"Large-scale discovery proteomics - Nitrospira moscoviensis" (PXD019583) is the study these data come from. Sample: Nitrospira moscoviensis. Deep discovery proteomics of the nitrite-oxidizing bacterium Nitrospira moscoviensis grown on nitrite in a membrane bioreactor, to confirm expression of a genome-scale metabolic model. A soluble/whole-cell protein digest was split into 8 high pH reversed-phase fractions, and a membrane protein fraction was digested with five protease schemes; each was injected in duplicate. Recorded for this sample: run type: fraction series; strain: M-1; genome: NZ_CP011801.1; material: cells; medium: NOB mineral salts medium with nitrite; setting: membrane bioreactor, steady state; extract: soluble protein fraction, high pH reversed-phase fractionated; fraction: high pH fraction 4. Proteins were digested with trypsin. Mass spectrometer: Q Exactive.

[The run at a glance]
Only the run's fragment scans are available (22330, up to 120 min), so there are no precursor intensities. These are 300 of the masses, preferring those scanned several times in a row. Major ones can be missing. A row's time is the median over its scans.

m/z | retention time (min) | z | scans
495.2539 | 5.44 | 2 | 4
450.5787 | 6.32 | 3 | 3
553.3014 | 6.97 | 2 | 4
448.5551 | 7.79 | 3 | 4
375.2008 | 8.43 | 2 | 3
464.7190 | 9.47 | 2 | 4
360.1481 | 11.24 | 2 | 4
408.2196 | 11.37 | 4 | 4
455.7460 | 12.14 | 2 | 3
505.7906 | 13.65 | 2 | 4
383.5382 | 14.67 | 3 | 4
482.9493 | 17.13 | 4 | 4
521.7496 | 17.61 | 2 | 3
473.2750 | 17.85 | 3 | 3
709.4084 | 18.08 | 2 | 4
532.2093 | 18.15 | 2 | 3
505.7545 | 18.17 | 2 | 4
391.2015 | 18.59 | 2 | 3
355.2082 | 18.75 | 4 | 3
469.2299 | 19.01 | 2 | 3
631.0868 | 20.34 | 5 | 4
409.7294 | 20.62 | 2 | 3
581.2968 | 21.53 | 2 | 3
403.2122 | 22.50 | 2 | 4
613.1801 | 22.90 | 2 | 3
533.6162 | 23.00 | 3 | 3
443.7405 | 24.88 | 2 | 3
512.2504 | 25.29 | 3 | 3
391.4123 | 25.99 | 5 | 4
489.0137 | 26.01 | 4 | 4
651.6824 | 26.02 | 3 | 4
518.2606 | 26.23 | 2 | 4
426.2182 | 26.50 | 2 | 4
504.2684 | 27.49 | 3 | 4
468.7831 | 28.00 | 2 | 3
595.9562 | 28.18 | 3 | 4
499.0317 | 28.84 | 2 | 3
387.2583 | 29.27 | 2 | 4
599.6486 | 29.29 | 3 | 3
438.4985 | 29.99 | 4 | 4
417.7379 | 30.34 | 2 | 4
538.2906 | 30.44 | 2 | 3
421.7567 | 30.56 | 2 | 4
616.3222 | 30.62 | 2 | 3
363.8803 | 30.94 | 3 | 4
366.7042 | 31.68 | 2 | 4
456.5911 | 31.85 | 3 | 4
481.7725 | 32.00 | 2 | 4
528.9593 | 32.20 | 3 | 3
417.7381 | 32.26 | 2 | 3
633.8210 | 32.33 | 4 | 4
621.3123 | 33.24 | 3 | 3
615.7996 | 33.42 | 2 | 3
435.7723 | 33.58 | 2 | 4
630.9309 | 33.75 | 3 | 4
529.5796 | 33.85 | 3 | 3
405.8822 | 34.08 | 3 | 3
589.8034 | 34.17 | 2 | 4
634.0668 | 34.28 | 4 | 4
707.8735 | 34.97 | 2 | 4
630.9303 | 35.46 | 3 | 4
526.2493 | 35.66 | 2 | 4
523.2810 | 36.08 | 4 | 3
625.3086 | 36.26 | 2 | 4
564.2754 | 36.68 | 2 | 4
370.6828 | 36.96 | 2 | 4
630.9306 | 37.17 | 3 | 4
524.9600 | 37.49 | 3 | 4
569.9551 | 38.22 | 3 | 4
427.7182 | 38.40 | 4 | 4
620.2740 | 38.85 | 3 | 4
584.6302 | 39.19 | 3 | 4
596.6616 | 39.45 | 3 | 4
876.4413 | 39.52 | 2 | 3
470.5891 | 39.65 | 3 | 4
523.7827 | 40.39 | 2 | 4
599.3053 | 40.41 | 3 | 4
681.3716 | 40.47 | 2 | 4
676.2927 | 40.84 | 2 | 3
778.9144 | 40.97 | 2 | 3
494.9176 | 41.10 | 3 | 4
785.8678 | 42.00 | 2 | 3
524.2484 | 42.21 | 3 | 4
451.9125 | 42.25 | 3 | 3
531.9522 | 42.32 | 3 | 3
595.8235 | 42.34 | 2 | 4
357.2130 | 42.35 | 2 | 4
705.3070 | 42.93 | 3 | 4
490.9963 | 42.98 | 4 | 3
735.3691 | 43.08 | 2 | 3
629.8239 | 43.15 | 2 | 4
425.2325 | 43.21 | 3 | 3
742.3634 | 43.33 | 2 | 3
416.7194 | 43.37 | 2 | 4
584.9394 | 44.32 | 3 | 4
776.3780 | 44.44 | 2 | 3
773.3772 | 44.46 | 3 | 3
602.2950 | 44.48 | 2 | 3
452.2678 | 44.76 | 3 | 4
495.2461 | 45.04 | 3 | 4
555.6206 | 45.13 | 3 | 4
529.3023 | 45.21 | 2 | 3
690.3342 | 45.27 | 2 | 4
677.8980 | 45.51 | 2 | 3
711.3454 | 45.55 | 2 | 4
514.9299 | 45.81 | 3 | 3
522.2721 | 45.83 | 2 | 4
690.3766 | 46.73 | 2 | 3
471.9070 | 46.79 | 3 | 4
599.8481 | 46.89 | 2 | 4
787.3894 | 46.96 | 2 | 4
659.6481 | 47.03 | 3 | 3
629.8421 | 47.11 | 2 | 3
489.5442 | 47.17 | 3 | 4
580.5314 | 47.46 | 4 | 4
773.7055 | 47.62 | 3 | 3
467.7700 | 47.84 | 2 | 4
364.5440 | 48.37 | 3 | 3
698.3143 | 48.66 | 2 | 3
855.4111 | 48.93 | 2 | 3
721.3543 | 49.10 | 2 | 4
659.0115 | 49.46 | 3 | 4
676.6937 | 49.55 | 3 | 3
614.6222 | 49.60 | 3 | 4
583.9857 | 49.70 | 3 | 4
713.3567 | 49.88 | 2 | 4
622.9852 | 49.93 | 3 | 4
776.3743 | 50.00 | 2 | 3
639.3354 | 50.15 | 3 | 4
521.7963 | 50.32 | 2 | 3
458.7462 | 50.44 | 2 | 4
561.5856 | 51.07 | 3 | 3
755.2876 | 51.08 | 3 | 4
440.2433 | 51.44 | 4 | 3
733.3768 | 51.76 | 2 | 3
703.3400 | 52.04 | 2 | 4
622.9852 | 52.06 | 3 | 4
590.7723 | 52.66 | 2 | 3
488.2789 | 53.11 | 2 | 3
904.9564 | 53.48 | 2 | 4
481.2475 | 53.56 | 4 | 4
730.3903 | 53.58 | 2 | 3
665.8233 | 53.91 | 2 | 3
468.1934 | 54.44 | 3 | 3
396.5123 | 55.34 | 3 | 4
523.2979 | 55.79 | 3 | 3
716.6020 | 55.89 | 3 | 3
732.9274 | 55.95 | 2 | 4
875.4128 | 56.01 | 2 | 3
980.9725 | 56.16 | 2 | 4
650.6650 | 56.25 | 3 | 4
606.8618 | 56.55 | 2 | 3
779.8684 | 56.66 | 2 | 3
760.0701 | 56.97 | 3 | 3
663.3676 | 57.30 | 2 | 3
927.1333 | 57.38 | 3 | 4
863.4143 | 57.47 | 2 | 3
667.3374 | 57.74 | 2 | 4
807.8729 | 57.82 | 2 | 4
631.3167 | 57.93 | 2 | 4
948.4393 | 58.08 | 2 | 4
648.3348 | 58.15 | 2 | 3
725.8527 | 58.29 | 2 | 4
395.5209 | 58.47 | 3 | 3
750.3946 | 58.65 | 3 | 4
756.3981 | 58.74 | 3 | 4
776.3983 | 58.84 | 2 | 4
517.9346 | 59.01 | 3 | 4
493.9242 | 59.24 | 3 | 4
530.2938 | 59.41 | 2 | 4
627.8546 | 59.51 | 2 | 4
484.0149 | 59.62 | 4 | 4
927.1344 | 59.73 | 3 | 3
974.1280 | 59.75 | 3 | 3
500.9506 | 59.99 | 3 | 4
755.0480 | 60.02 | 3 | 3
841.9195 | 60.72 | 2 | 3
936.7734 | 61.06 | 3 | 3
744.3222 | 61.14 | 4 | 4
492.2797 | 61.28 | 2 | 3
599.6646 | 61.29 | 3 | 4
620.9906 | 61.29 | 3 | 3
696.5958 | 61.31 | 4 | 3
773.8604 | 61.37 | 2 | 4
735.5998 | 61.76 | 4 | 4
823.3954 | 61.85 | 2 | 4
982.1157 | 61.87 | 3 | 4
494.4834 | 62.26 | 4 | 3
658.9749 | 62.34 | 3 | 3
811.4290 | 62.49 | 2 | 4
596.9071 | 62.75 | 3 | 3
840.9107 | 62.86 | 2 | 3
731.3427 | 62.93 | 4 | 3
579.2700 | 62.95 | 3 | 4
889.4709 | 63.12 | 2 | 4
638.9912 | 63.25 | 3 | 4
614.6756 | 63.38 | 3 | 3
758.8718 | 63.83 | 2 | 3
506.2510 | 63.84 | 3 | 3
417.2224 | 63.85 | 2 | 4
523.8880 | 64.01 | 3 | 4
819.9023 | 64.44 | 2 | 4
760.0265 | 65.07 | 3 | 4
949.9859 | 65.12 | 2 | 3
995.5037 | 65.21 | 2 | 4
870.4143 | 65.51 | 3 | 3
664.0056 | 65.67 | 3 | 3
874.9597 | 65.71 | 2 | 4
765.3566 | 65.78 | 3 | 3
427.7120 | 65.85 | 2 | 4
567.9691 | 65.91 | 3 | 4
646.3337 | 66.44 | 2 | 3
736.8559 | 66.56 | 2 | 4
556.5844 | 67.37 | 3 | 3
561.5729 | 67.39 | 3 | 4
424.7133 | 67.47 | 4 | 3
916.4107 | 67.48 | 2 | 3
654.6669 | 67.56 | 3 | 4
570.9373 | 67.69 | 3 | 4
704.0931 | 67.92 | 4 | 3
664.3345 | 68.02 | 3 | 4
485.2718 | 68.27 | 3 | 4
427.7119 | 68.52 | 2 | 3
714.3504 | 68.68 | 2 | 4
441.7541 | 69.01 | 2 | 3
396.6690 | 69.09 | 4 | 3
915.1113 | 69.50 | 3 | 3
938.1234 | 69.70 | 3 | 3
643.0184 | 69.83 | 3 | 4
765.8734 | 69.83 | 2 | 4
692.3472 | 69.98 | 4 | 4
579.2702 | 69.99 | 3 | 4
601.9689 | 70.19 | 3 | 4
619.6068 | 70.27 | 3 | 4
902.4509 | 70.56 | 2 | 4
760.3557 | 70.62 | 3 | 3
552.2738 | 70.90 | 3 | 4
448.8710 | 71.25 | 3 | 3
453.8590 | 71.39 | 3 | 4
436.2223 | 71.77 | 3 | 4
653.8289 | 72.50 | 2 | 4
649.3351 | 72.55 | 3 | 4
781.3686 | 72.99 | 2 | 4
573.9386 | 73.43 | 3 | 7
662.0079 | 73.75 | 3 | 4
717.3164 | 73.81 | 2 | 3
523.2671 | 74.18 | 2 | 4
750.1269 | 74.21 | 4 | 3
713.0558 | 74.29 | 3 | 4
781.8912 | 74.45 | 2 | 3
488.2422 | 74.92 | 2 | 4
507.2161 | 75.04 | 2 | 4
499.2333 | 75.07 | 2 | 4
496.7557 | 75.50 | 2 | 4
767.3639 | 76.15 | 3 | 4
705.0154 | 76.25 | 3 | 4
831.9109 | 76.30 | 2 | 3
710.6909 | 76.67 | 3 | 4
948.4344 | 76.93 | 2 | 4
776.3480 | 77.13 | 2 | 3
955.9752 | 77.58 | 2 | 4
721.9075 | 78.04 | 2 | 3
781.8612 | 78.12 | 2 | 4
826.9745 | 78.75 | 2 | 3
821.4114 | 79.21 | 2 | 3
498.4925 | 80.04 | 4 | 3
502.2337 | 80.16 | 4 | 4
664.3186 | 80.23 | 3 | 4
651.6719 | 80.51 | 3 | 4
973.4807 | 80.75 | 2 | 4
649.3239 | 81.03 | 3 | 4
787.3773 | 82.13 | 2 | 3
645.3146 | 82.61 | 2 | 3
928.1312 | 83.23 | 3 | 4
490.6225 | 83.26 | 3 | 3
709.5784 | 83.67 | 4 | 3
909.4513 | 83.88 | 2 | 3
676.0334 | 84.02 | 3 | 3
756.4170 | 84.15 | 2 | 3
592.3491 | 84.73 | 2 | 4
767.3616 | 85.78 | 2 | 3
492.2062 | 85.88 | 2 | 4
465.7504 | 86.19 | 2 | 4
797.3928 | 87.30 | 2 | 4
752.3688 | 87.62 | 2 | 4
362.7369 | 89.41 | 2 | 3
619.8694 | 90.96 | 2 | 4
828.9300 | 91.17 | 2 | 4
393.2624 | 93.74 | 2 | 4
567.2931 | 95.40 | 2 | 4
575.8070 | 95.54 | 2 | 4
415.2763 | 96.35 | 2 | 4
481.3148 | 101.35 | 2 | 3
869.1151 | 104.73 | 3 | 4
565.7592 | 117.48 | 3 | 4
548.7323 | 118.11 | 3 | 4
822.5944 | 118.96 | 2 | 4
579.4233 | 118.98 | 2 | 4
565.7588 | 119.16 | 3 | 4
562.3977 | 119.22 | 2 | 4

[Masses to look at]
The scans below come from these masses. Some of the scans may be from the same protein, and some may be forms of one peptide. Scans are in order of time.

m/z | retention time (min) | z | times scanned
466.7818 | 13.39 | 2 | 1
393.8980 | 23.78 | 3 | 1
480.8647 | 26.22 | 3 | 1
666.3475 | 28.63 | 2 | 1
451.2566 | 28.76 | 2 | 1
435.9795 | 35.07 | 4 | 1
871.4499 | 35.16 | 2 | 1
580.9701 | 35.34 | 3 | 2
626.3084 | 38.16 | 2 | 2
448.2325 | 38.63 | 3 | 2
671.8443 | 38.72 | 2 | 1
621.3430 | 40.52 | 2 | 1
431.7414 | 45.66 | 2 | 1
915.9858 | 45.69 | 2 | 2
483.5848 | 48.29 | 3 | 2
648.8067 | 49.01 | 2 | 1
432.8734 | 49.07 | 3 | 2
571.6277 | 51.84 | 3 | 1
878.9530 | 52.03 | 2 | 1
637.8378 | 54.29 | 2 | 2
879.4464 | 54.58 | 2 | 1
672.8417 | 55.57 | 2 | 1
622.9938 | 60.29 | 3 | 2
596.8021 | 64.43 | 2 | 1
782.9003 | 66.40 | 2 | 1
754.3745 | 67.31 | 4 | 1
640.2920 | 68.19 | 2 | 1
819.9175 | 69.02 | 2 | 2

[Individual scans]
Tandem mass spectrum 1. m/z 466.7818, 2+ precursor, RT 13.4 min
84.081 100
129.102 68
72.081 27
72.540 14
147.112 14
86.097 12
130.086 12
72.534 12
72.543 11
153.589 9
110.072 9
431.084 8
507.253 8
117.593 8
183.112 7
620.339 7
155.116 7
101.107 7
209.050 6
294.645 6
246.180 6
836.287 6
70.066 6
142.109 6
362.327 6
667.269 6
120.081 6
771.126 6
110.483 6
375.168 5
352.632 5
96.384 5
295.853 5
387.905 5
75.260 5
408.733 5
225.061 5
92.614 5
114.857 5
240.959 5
Suggested sequence: KALLTC[+57.0215]VK (99%)
Marked peaks:
  147.112 y1
  246.180 y2
  507.253 y4
  620.339 y5
  129.102 y1-H2O
  130.086 y1-NH3
  183.112 b2-NH3
  101.107 a1
  375.168 internal LTC[+57.0215]
  72.081 immonium V
  84.081 immonium K-NH3
  86.097 immonium L/I

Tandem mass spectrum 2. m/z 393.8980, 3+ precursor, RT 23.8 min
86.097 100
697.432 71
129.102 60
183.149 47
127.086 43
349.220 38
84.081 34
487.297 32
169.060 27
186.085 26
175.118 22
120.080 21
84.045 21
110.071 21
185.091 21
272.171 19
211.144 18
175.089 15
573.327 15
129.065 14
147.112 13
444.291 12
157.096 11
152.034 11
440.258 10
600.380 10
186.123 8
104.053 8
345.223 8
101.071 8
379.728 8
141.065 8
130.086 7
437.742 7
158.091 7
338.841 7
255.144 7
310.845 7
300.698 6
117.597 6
Suggested sequence: GQSPIPLSKPR (99%)
Marked peaks:
  175.118 y1
  272.171 y2
  487.297 y4
  600.380 y5
  300.698 y5²⁺
  697.432 y6
  349.220 y6²⁺
  186.085 b2
  255.144 y2-NH3
  169.060 b2-NH3
  158.091 a2
  157.096 internal SP-CO
  183.149 internal PI-CO
  185.091 internal SP
  211.144 internal PI
  84.045 immonium Q-NH3
  84.081 immonium K-NH3
  86.097 immonium L/I
  101.071 immonium Q

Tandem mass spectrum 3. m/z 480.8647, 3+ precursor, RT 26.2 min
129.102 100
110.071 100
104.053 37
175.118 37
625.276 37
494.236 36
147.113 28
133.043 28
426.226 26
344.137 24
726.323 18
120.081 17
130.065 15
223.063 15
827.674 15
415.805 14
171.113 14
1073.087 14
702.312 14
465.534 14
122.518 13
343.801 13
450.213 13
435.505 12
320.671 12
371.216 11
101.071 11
Suggested sequence: C[+57.0215]C[+57.0215]GHSLTMTSMR (90%)
Marked peaks:
  175.118 y1
  494.236 y4
  625.276 y5
  726.323 y6
  133.043 a1
  104.053 immonium M
  110.071 immonium H

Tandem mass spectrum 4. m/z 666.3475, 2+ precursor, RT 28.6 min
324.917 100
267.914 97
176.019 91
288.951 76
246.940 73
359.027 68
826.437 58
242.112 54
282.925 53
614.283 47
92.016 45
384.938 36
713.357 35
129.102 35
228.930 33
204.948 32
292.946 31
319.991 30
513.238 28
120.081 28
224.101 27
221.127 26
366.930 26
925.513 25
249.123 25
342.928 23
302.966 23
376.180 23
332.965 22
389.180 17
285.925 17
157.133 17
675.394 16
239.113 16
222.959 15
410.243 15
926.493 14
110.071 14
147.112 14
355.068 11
Suggested sequence: GTTFVIVTHNDK (99%)
Marked peaks:
  147.112 y1
  376.180 y3
  513.238 y4
  614.283 y5
  713.357 y6
  826.437 y7
  925.513 y8
  129.102 y1-H2O
  242.112 b3-H2O
  389.180 b4-H2O
  110.071 immonium H
  120.081 immonium F

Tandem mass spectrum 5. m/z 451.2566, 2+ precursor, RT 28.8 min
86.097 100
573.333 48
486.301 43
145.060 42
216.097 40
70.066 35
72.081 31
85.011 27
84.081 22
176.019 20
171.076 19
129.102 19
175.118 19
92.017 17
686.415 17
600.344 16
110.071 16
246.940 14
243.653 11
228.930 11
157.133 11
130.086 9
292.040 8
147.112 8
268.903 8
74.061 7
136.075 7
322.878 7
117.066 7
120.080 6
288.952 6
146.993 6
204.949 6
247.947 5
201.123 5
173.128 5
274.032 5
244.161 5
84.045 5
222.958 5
Suggested sequence: SGALSPLTR (99%)
Marked peaks:
  175.118 y1
  486.301 y4
  243.653 y4²⁺
  573.333 y5
  686.415 y6
  145.060 b2
  216.097 b3
  117.066 a2
  173.128 internal LS-CO
  201.123 internal LS
  70.066 immonium P
  74.061 immonium T
  86.097 immonium L/I

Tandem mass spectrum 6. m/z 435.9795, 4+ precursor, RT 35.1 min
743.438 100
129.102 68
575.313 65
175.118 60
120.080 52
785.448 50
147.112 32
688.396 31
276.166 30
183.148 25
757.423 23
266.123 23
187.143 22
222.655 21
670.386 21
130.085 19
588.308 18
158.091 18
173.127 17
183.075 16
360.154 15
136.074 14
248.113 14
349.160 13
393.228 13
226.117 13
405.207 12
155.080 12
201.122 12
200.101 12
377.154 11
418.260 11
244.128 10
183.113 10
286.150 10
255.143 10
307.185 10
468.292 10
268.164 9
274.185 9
Suggested sequence: AQGAHFTDKPLGLETR (90%)
Marked peaks:
  175.118 y1
  276.166 y2
  405.207 y3
  575.313 y5
  688.396 y6
  785.448 y7
  393.228 y7²⁺
  200.101 b2
  158.091 y1-NH3
  670.386 y6-H2O
  183.075 b2-NH3
  244.128 internal DK
  266.123 internal GAH
  268.164 internal PLG
  120.080 immonium F

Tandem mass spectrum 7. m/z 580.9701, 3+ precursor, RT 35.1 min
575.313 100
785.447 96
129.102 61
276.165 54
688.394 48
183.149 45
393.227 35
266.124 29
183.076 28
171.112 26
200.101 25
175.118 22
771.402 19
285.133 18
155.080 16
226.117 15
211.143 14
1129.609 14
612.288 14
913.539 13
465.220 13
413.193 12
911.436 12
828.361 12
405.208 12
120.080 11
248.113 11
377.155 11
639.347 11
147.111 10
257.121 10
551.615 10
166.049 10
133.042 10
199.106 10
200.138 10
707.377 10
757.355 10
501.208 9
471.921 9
Same neutral mass as scan 6, in a different charge state and at about the same time. Shared peaks include that scan's b2, y1, y2, y3, y5, y6, y7 and y7²⁺.
Suggested sequence: AQGAHFTDKPLGLETR (99%)
Marked peaks:
  175.118 y1
  276.165 y2
  405.208 y3
  575.313 y5
  688.394 y6
  785.447 y7
  393.227 y7²⁺
  913.539 y8
  1129.609 y10
  707.377 y12²⁺
  771.402 y14²⁺
  200.101 b2
  257.121 b3
  465.220 b5
  612.288 b6
  828.361 b8
  183.076 b2-NH3
  171.112 internal LG
  183.149 internal PL-CO
  211.143 internal PL
  266.124 internal GAH
  285.133 internal HF
  413.193 internal GAHF
  501.208 internal HFTD
  120.080 immonium F

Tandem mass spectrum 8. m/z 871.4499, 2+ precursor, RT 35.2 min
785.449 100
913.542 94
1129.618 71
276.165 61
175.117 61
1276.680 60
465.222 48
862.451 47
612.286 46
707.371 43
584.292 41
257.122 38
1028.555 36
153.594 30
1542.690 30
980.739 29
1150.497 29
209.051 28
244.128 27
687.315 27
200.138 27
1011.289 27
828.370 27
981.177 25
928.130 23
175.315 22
Suggested sequence: AQGAHFTDKPLGLETR at M+1 (99%)
Marked peaks:
  175.117 y1
  276.165 y2
  785.449 y7
  913.542 y8
  1028.555 y9
  1129.618 y10
  1276.680 y11
  707.371 y12²⁺
  257.122 b3
  465.222 b5
  612.286 b6
  828.370 b8
  584.292 a6
  862.451 p-NH3²⁺
  244.128 internal DK

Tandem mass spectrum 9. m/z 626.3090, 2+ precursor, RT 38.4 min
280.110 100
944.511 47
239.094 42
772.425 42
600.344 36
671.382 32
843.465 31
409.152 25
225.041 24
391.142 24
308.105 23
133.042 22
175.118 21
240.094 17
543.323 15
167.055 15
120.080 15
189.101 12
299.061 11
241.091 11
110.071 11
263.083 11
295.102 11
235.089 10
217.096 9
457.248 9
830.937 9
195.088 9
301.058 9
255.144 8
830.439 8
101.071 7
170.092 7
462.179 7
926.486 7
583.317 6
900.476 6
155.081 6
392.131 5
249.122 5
Suggested sequence: C[+57.0215]FTATAGPGTLR (99%)
Marked peaks:
  175.118 y1
  543.323 y5
  600.344 y6
  671.382 y7
  772.425 y8
  843.465 y9
  944.511 y10
  308.105 b2
  409.152 b3
  583.317 y6-NH3
  391.142 b3-H2O
  462.179 b4-H2O
  133.042 a1
  280.110 a2
  155.081 internal GP
  249.122 internal FT
  120.080 immonium F

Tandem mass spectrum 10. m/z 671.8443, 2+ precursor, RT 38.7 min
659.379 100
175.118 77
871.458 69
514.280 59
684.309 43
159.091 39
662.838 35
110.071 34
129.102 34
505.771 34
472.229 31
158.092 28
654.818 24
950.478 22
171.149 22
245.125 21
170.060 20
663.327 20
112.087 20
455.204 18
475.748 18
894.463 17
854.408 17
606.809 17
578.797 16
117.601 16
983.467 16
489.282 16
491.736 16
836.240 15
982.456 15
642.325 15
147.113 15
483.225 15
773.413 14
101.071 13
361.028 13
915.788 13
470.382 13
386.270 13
Suggested sequence: WERPDGLQVSR (99%)
Marked peaks:
  175.118 y1
  489.282 y4
  659.379 y6
  871.458 y8
  514.280 y9²⁺
  578.797 y10²⁺
  472.229 b3
  684.309 b5
  854.408 b7
  982.456 b8
  491.736 b8²⁺
  158.092 y1-NH3
  245.125 y2-NH3
  505.771 y9-NH3²⁺
  455.204 b3-NH3
  483.225 b8-NH3²⁺
  662.838 p-H2O²⁺
  663.327 p-NH3²⁺
  101.071 immonium Q
  112.087 immonium R-NH3
  159.091 immonium W
  983.467 b8 13C

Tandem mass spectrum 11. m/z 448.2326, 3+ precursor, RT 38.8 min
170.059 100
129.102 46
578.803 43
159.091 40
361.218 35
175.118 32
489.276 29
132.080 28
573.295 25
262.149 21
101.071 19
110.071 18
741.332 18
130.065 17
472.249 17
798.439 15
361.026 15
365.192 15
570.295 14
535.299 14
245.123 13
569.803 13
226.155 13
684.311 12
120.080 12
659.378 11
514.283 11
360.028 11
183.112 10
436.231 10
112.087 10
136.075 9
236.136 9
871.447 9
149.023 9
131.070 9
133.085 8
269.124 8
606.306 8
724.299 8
Same neutral mass as scan 10, at another charge and at about the same time. Shared peaks include that scan's b5, y1, y4, y6, y9²⁺ and y10²⁺.
Suggested sequence: WERPDGLQVSR (99%)
Marked peaks:
  175.118 y1
  262.149 y2
  361.218 y3
  489.276 y4
  659.378 y6
  436.231 y8²⁺
  514.283 y9²⁺
  578.803 y10²⁺
  684.311 b5
  741.332 b6
  245.123 y2-NH3
  472.249 y4-NH3
  236.136 y4-H2O²⁺
  569.803 y10-H2O²⁺
  570.295 y10-NH3²⁺
  724.299 b6-NH3
  101.071 immonium Q
  112.087 immonium R-NH3
  159.091 immonium W
Likely interfering peptide: HGAVLGVQEVPKPDVSR (4+, m/z 447.75): b4 365.192, b6 535.299, y5 573.295, y7 798.439

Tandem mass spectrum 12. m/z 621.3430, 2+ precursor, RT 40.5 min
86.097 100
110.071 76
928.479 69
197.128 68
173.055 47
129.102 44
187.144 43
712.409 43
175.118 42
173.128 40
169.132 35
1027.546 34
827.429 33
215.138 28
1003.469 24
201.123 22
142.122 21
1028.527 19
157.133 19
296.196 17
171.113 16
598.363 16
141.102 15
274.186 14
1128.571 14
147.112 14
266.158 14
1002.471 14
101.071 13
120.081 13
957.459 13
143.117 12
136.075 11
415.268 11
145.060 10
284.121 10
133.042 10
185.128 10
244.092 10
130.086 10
Suggested sequence: ITVTDNGPGIVR (99%)
Marked peaks:
  175.118 y1
  274.186 y2
  598.363 y6
  712.409 y7
  827.429 y8
  928.479 y9
  1027.546 y10
  215.138 b2
  197.128 b2-H2O
  296.196 b3-H2O
  187.144 a2
  143.117 internal GI-CO
  171.113 internal GI
  173.128 internal TV-CO
  201.123 internal TV
  86.097 immonium L/I

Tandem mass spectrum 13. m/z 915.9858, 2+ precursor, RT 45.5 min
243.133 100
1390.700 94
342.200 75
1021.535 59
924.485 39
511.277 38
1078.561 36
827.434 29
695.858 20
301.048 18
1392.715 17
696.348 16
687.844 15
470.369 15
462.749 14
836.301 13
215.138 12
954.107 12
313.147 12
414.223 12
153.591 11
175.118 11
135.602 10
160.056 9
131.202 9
Suggested sequence: LEVVPTNGPPPPASQATR (90%)
Marked peaks:
  175.118 y1
  827.434 y8
  924.485 y9
  462.749 y9²⁺
  1021.535 y10
  511.277 y10²⁺
  1078.561 y11
  1390.700 y14
  695.858 y14²⁺
  243.133 b2
  342.200 b3
  215.138 a2
  313.147 internal PTN

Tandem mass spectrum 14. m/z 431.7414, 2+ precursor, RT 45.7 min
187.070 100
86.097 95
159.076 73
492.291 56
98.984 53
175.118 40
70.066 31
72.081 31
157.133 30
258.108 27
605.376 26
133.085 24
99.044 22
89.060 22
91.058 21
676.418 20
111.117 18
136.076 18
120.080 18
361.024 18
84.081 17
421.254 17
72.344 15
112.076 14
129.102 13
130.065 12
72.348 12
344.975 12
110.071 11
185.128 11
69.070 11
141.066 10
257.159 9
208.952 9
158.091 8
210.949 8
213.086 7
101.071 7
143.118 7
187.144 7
Suggested sequence: DAALAFVR (99%)
Marked peaks:
  175.118 y1
  421.254 y3
  492.291 y4
  605.376 y5
  676.418 y6
  187.070 b2
  258.108 b3
  158.091 y1-NH3
  257.159 y2-NH3
  159.076 a2
  157.133 internal AL-CO
  185.128 internal AL
  72.081 immonium V
  86.097 immonium L/I
  120.080 immonium F

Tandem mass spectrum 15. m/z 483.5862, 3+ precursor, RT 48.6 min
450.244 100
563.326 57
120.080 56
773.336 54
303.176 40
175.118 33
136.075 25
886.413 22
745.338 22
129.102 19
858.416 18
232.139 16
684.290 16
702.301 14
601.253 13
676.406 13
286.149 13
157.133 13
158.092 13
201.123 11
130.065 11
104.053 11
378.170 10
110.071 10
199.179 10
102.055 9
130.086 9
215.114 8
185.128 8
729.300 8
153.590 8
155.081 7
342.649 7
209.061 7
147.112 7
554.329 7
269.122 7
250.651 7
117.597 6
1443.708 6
Suggested sequence: ERGEETALLFAGR (99%)
Marked peaks:
  175.118 y1
  232.139 y2
  303.176 y3
  450.244 y4
  563.326 y5
  676.406 y6
  286.149 b2
  601.253 b5
  702.301 b6
  773.336 b7
  886.413 b8
  158.092 y1-NH3
  215.114 y2-NH3
  269.122 b2-NH3
  684.290 b6-H2O
  342.649 b6-H2O²⁺
  378.170 b7-H2O²⁺
  102.055 a1
  745.338 a7
  157.133 internal AL-CO
  185.128 internal AL
  120.080 immonium F

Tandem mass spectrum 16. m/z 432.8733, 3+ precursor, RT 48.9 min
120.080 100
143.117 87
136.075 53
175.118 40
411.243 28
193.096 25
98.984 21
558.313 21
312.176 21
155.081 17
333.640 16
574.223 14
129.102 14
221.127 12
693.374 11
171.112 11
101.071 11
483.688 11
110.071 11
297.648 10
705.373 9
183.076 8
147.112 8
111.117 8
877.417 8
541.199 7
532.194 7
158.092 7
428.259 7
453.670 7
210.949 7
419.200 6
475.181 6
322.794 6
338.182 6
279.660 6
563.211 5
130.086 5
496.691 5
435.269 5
Suggested sequence: QAGYGDFFVHR (99%)
Marked peaks:
  175.118 y1
  312.176 y2
  411.243 y3
  558.313 y4
  279.660 y4²⁺
  705.373 y5
  877.417 y7
  158.092 y1-NH3
  183.076 b2-NH3
  574.223 b6-H2O
  101.071 a1
  110.071 immonium H
  120.080 immonium F
  136.075 immonium Y

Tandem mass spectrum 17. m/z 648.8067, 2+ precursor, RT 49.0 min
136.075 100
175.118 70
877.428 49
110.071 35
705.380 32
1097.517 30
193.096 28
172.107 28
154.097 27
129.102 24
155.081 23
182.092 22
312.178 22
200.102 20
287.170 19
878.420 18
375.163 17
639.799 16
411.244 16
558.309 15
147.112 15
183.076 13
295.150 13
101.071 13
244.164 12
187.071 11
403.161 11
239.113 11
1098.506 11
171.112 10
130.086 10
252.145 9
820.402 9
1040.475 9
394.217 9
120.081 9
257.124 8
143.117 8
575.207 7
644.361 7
Same neutral mass as scan 16, at another charge and at about the same time. The peaks in common include scan 16's y1, y2, y3, y4, y5 and y7.
Suggested sequence: QAGYGDFFVHR (99%)
Marked peaks:
  175.118 y1
  312.178 y2
  411.244 y3
  558.309 y4
  705.380 y5
  820.402 y6
  877.428 y7
  1097.517 y9
  200.102 b2
  257.124 b3
  295.150 y2-NH3
  394.217 y3-NH3
  182.092 b2-H2O
  183.076 b2-NH3
  239.113 b3-H2O
  403.161 b4-NH3
  575.207 b6-NH3
  101.071 a1
  172.107 a2
  639.799 p-H2O²⁺
  110.071 immonium H
  120.081 immonium F
  136.075 immonium Y

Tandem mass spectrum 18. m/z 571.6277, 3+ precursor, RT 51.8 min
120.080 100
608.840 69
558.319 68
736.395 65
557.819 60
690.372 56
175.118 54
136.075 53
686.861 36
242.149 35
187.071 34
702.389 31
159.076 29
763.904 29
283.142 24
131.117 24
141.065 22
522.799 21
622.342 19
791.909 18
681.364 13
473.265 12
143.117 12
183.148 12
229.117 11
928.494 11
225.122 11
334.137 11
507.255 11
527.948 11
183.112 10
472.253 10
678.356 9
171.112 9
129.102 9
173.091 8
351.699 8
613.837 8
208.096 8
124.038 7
Suggested sequence: GEFYTAVSRPPAVYR (99%)
Marked peaks:
  175.118 y1
  702.389 y6
  351.699 y6²⁺
  473.265 y8²⁺
  522.799 y9²⁺
  558.319 y10²⁺
  608.840 y11²⁺
  690.372 y12²⁺
  763.904 y13²⁺
  187.071 b2
  334.137 b3
  928.494 y8-NH3
  681.364 y12-H2O²⁺
  159.076 a2
  143.117 internal AV-CO
  171.112 internal AV
  173.091 internal TA
  120.080 immonium F
  136.075 immonium Y

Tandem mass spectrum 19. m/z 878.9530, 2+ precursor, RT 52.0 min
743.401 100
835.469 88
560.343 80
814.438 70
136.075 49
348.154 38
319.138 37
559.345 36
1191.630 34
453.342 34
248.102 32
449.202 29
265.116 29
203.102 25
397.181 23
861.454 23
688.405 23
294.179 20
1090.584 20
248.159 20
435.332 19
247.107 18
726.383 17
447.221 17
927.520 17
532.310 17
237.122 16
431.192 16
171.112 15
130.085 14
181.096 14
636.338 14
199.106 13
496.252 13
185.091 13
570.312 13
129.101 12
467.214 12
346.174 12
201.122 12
Suggested sequence: TTYTVTYIAPNGQVTK (99%)
Marked peaks:
  248.159 y2
  532.310 y5
  743.401 y7
  814.438 y8
  927.520 y9
  1090.584 y10
  1191.630 y11
  203.102 b2
  467.214 b4
  129.101 y1-H2O
  130.085 y1-NH3
  185.091 b2-H2O
  348.154 b3-H2O
  449.202 b4-H2O
  201.122 internal TV
  237.122 internal TY-CO
  247.107 internal TY-H2O
  265.116 internal TY
  397.181 internal PNGQ
  496.252 internal PNGQV
  136.075 immonium Y

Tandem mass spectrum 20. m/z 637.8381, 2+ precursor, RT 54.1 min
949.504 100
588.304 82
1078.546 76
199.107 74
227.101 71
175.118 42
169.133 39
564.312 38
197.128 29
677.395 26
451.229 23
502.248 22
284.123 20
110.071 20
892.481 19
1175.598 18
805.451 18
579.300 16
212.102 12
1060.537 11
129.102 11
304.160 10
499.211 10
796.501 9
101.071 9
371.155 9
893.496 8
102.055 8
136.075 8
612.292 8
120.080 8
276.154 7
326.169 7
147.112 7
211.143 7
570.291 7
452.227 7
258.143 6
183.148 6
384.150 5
Suggested sequence: VPEGSQILFER (99%)
Marked peaks:
  175.118 y1
  304.160 y2
  451.229 y3
  564.312 y4
  677.395 y5
  805.451 y6
  892.481 y7
  949.504 y8
  1078.546 y9
  1175.598 y10
  588.304 y10²⁺
  197.128 b2
  326.169 b3
  1060.537 y9-H2O
  579.300 y10-H2O²⁺
  169.133 a2
  199.107 internal PE-CO
  227.101 internal PE
  284.123 internal PEG
  371.155 internal PEGS
  499.211 internal PEGSQ
  612.292 internal PEGSQI
  101.071 immonium Q
  102.055 immonium E
  120.080 immonium F

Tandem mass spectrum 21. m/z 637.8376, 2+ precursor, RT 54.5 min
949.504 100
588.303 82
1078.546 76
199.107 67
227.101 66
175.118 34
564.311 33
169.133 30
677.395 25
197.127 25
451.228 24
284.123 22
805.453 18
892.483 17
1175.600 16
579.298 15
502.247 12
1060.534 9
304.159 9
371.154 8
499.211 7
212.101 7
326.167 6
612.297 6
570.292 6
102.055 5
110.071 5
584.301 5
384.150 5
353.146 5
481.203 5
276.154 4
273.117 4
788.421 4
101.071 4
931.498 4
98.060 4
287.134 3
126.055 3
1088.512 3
The same precursor as scan 20 and at about the same time. The peaks in common include scan 20's y4, y5, y6, y7, y8, y9, y10 and y10²⁺.
Suggested sequence: VPEGSQILFER (99%)
Marked peaks:
  175.118 y1
  304.159 y2
  451.228 y3
  564.311 y4
  677.395 y5
  805.453 y6
  892.483 y7
  949.504 y8
  1078.546 y9
  1175.600 y10
  588.303 y10²⁺
  197.127 b2
  326.167 b3
  287.134 y2-NH3
  788.421 y6-NH3
  931.498 y8-H2O
  1060.534 y9-H2O
  579.298 y10-H2O²⁺
  169.133 a2
  199.107 internal PE-CO
  227.101 internal PE
  273.117 internal GSQ
  284.123 internal PEG
  371.154 internal PEGS
  499.211 internal PEGSQ
  612.297 internal PEGSQI
  101.071 immonium Q
  102.055 immonium E

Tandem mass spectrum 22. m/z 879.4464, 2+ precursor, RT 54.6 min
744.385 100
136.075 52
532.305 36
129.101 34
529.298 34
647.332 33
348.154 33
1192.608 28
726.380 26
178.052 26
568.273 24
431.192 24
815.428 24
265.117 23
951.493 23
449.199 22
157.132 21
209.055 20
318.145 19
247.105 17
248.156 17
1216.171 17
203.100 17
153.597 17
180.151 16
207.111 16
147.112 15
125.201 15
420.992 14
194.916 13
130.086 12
Relative to scan 19, the neutral mass is about 0.99 Da heavier. The peaks in common include scan 19's b2, y2 and y5. Shifted by that mass: scan 19's y7 to 744.385, y8 to 815.428, y11 to 1192.608.
Suggested sequence: TTYTVTYIAPN[+0.9840]GQVTK (98%)
Marked peaks:
  147.112 y1
  248.156 y2
  532.305 y5
  647.332 y6
  744.385 y7
  815.428 y8
  1192.608 y11
  203.100 b2
  129.101 y1-H2O
  130.086 y1-NH3
  726.380 y7-H2O
  348.154 b3-H2O
  449.199 b4-H2O
  247.105 internal TY-H2O
  265.117 internal TY
  136.075 immonium Y

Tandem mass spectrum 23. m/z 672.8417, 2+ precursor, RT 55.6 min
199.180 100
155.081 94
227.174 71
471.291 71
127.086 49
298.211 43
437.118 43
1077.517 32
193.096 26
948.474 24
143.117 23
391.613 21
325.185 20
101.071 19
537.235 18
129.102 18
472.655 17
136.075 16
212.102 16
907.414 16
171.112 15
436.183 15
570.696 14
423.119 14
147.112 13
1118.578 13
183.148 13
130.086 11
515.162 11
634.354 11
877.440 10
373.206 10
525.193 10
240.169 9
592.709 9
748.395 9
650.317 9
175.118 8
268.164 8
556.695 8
Suggested sequence: GPIGLEQLTC[+57.0215]EK (99%)
Marked peaks:
  147.112 y1
  436.183 y3
  537.235 y4
  650.317 y5
  907.414 y7
  1077.517 y9
  155.081 b2
  268.164 b3
  325.185 b4
  129.102 y1-H2O
  130.086 y1-NH3
  127.086 a2
  240.169 a3
  101.071 immonium Q
Likely interfering peptide: LIAVAENYPNLK (2+, m/z 672.88): b2 227.174, b3 298.211, y4 471.291, y5 634.354, y6 748.395, y7 877.440, y8 948.474, y10 1118.578

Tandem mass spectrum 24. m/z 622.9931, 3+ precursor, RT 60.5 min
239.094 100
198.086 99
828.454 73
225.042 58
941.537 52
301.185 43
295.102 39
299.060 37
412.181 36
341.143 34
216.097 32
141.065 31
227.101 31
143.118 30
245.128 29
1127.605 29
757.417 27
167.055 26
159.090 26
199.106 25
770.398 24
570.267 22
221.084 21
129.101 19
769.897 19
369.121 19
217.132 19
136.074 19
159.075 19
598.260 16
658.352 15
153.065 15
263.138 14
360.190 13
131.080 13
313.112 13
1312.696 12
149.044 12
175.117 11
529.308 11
Suggested sequence: ASGLPENAWIAVERPEK (99%)
Marked peaks:
  529.308 y4
  658.352 y5
  757.417 y6
  828.454 y7
  941.537 y8
  1312.696 y11
  769.897 y13²⁺
  159.075 b2
  216.097 b3
  129.101 y1-H2O
  141.065 b2-H2O
  198.086 b3-H2O
  131.080 a2
  341.143 internal PEN
  412.181 internal PENA
  598.260 internal PENAW
  159.090 immonium W
  770.398 y13²⁺ 13C

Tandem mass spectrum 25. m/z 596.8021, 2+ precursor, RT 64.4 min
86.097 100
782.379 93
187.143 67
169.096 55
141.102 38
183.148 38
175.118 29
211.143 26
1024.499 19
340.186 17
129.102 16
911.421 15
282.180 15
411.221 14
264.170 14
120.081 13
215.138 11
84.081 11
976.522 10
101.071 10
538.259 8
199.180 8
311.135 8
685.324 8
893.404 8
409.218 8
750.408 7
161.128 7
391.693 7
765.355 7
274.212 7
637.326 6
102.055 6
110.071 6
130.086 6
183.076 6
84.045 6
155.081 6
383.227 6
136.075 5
Suggested sequence: APLEPFSFER (99%)
Marked peaks:
  175.118 y1
  538.259 y4
  685.324 y5
  782.379 y6
  391.693 y6²⁺
  911.421 y7
  1024.499 y8
  169.096 b2
  282.180 b3
  411.221 b4
  765.355 y6-NH3
  893.404 y7-H2O
  264.170 b3-H2O
  637.326 b6-H2O
  141.102 a2
  383.227 a4
  183.148 internal PL-CO
  211.143 internal PL
  340.186 internal PLE
  84.045 immonium E-H2O
  86.097 immonium L/I
  102.055 immonium E
  120.081 immonium F

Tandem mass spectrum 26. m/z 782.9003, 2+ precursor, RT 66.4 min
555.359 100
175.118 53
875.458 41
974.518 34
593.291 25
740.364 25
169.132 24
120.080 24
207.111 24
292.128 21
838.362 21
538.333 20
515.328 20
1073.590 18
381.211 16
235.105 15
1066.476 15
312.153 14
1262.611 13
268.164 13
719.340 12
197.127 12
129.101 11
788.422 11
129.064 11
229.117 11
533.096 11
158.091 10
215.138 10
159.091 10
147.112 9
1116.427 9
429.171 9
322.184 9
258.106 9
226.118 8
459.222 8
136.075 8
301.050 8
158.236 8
Suggested sequence: SFGAEVVSSADLVQR (99%)
Marked peaks:
  175.118 y1
  515.328 y4
  788.422 y7
  875.458 y8
  974.518 y9
  1073.590 y10
  235.105 b2
  292.128 b3
  1262.611 b13
  158.091 y1-NH3
  207.111 a2
  258.106 internal GAE
  120.080 immonium F

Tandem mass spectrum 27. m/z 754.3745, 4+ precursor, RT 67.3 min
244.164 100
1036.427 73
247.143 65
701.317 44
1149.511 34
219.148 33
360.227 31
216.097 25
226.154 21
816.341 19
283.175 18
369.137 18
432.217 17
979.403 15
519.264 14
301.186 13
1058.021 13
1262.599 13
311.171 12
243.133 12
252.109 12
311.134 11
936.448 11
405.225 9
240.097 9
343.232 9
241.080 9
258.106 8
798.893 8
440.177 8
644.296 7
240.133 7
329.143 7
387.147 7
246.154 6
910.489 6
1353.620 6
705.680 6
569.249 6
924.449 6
Suggested sequence: AGSLEEQAIGPIHNPIEM[+15.9949]AETHETVVPK at M+1 (90%)
Marked peaks:
  244.164 y2
  343.232 y3
  405.225 y7²⁺
  910.489 y8
  798.893 y14²⁺
  924.449 y16²⁺
  1058.021 y19²⁺
  705.680 y19³⁺
  216.097 b3
  226.154 y2-H2O
  311.171 b4-H2O
  569.249 b6-H2O
  311.134 internal EQA-H2O
  329.143 internal EQA
  369.137 internal EEQ-H2O
  387.147 internal EEQ

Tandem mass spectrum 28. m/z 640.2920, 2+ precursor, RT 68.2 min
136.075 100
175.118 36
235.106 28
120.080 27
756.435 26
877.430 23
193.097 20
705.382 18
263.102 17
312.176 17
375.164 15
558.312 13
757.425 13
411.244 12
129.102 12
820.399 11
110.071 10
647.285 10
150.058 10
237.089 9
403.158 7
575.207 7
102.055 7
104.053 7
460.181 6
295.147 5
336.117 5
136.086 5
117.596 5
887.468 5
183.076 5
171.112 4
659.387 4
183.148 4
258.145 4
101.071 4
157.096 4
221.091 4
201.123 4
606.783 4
Against scan 16, the neutral mass is about 17.03 Da lighter. Shared peaks include scan 16's y1, y2, y3, y4, y5 and y7.
Suggested sequence: [-17.0265]-QAGYGDFFVHR (99%)
Marked peaks:
  175.118 y1
  312.176 y2
  411.244 y3
  558.312 y4
  705.382 y5
  820.399 y6
  877.430 y7
  183.076 b2
  403.158 b4
  460.181 b5
  575.207 b6
  295.147 y2-NH3
  375.164 a4
  193.097 internal GY-CO
  221.091 internal GY
  235.106 internal DF-CO
  263.102 internal DF
  336.117 internal YGD
  101.071 immonium Q
  110.071 immonium H
  120.080 immonium F
  136.075 immonium Y

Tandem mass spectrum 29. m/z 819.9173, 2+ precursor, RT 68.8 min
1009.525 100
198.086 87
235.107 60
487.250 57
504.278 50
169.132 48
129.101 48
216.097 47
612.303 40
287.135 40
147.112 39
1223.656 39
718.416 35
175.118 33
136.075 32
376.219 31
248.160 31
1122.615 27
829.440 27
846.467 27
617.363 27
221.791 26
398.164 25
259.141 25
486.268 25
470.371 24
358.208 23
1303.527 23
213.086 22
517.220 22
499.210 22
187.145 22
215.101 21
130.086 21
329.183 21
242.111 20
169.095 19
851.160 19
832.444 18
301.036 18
Suggested sequence: GSAAETLYQTIQQTK (99%)
Marked peaks:
  147.112 y1
  248.160 y2
  376.219 y3
  504.278 y4
  617.363 y5
  718.416 y6
  846.467 y7
  1009.525 y8
  1122.615 y9
  1223.656 y10
  216.097 b3
  287.135 b4
  517.220 b6
  129.101 y1-H2O
  130.086 y1-NH3
  358.208 y3-H2O
  486.268 y4-H2O
  487.250 y4-NH3
  829.440 y7-NH3
  198.086 b3-H2O
  398.164 b5-H2O
  499.210 b6-H2O
  612.303 b7-H2O
  259.141 a4
  136.075 immonium Y

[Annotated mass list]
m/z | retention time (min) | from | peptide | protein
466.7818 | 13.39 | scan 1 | KALLTC[+57.0215]VK | top6B
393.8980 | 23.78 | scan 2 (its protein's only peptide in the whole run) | GQSPIPLSKPR | Uncharacterized protein (A0A0K2G840) (rests on one peptide)
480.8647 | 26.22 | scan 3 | C[+57.0215]C[+57.0215]GHSLTMTSMR | Uncharacterized protein (A0A0K2G6M2)
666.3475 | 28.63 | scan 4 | GTTFVIVTHNDK | lolD
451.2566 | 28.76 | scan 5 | SGALSPLTR | PPM-type phosphatase domain-containing protein (A0A0K2GAA2)
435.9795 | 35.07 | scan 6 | AQGAHFTDKPLGLETR | Ferredoxin (A0A0K2G870)
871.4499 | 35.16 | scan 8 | AQGAHFTDKPLGLETR at M+1 | Ferredoxin (A0A0K2G870)
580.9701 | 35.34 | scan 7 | AQGAHFTDKPLGLETR | Ferredoxin (A0A0K2G870)
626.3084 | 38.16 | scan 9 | C[+57.0215]FTATAGPGTLR | forA
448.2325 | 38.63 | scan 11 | WERPDGLQVSR | proA
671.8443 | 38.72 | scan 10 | WERPDGLQVSR | proA
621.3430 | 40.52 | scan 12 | ITVTDNGPGIVR | top6B
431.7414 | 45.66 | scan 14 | DAALAFVR | Peptidase M24 (A0A0K2G6Q5)
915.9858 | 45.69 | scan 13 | LEVVPTNGPPPPASQATR | top6B
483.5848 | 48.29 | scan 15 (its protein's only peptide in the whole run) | ERGEETALLFAGR | vapC (rests on one peptide)
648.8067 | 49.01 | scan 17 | QAGYGDFFVHR | Peptidase M24 (A0A0K2G6Q5)
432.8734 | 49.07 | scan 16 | QAGYGDFFVHR | Peptidase M24 (A0A0K2G6Q5)
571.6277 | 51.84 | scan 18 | GEFYTAVSRPPAVYR | top6B
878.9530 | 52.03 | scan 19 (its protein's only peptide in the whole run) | TTYTVTYIAPNGQVTK | fdxB (rests on one peptide)
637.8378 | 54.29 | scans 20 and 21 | VPEGSQILFER | secD
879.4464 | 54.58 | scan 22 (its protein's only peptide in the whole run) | TTYTVTYIAPN[+0.9840]GQVTK | fdxB (rests on one peptide)
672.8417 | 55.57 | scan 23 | GPIGLEQLTC[+57.0215]EK | proA
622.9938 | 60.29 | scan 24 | ASGLPENAWIAVERPEK | proA
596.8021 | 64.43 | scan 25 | APLEPFSFER | adhC
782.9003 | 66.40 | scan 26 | SFGAEVVSSADLVQR | Peptidase M24 (A0A0K2G6Q5)
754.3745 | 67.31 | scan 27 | AGSLEEQAIGPIHNPIEM[+15.9949]AETHETVVPK at M+1 | ccA1
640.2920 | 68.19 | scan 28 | [-17.0265]-QAGYGDFFVHR | Peptidase M24 (A0A0K2G6Q5)
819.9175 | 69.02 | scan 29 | GSAAETLYQTIQQTK | top6B

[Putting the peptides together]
- Scans 1, 12, 13, 18 and 29: 5 peptides of Type 2 DNA topoisomerase 6 subunit B (top6B, A0A0K2GCK6). These scans cover residues 70-77, 100-117, 120-131, 337-351 and 378-392 of its 681 residues.
- Scans 10, 11, 23 and 24: 3 peptides of Gamma-glutamyl phosphate reductase (proA, A0A0K2GAX5). These scans cover residues 112-122, 180-196 and 415-426 of its 454 residues.
- Scans 14, 16, 17, 26 and 28: 3 peptides of Peptidase M24 (NITMOv2_0188, A0A0K2G6Q5). These scans cover residues 135-149, 287-294 and 318-328 of its 403 residues.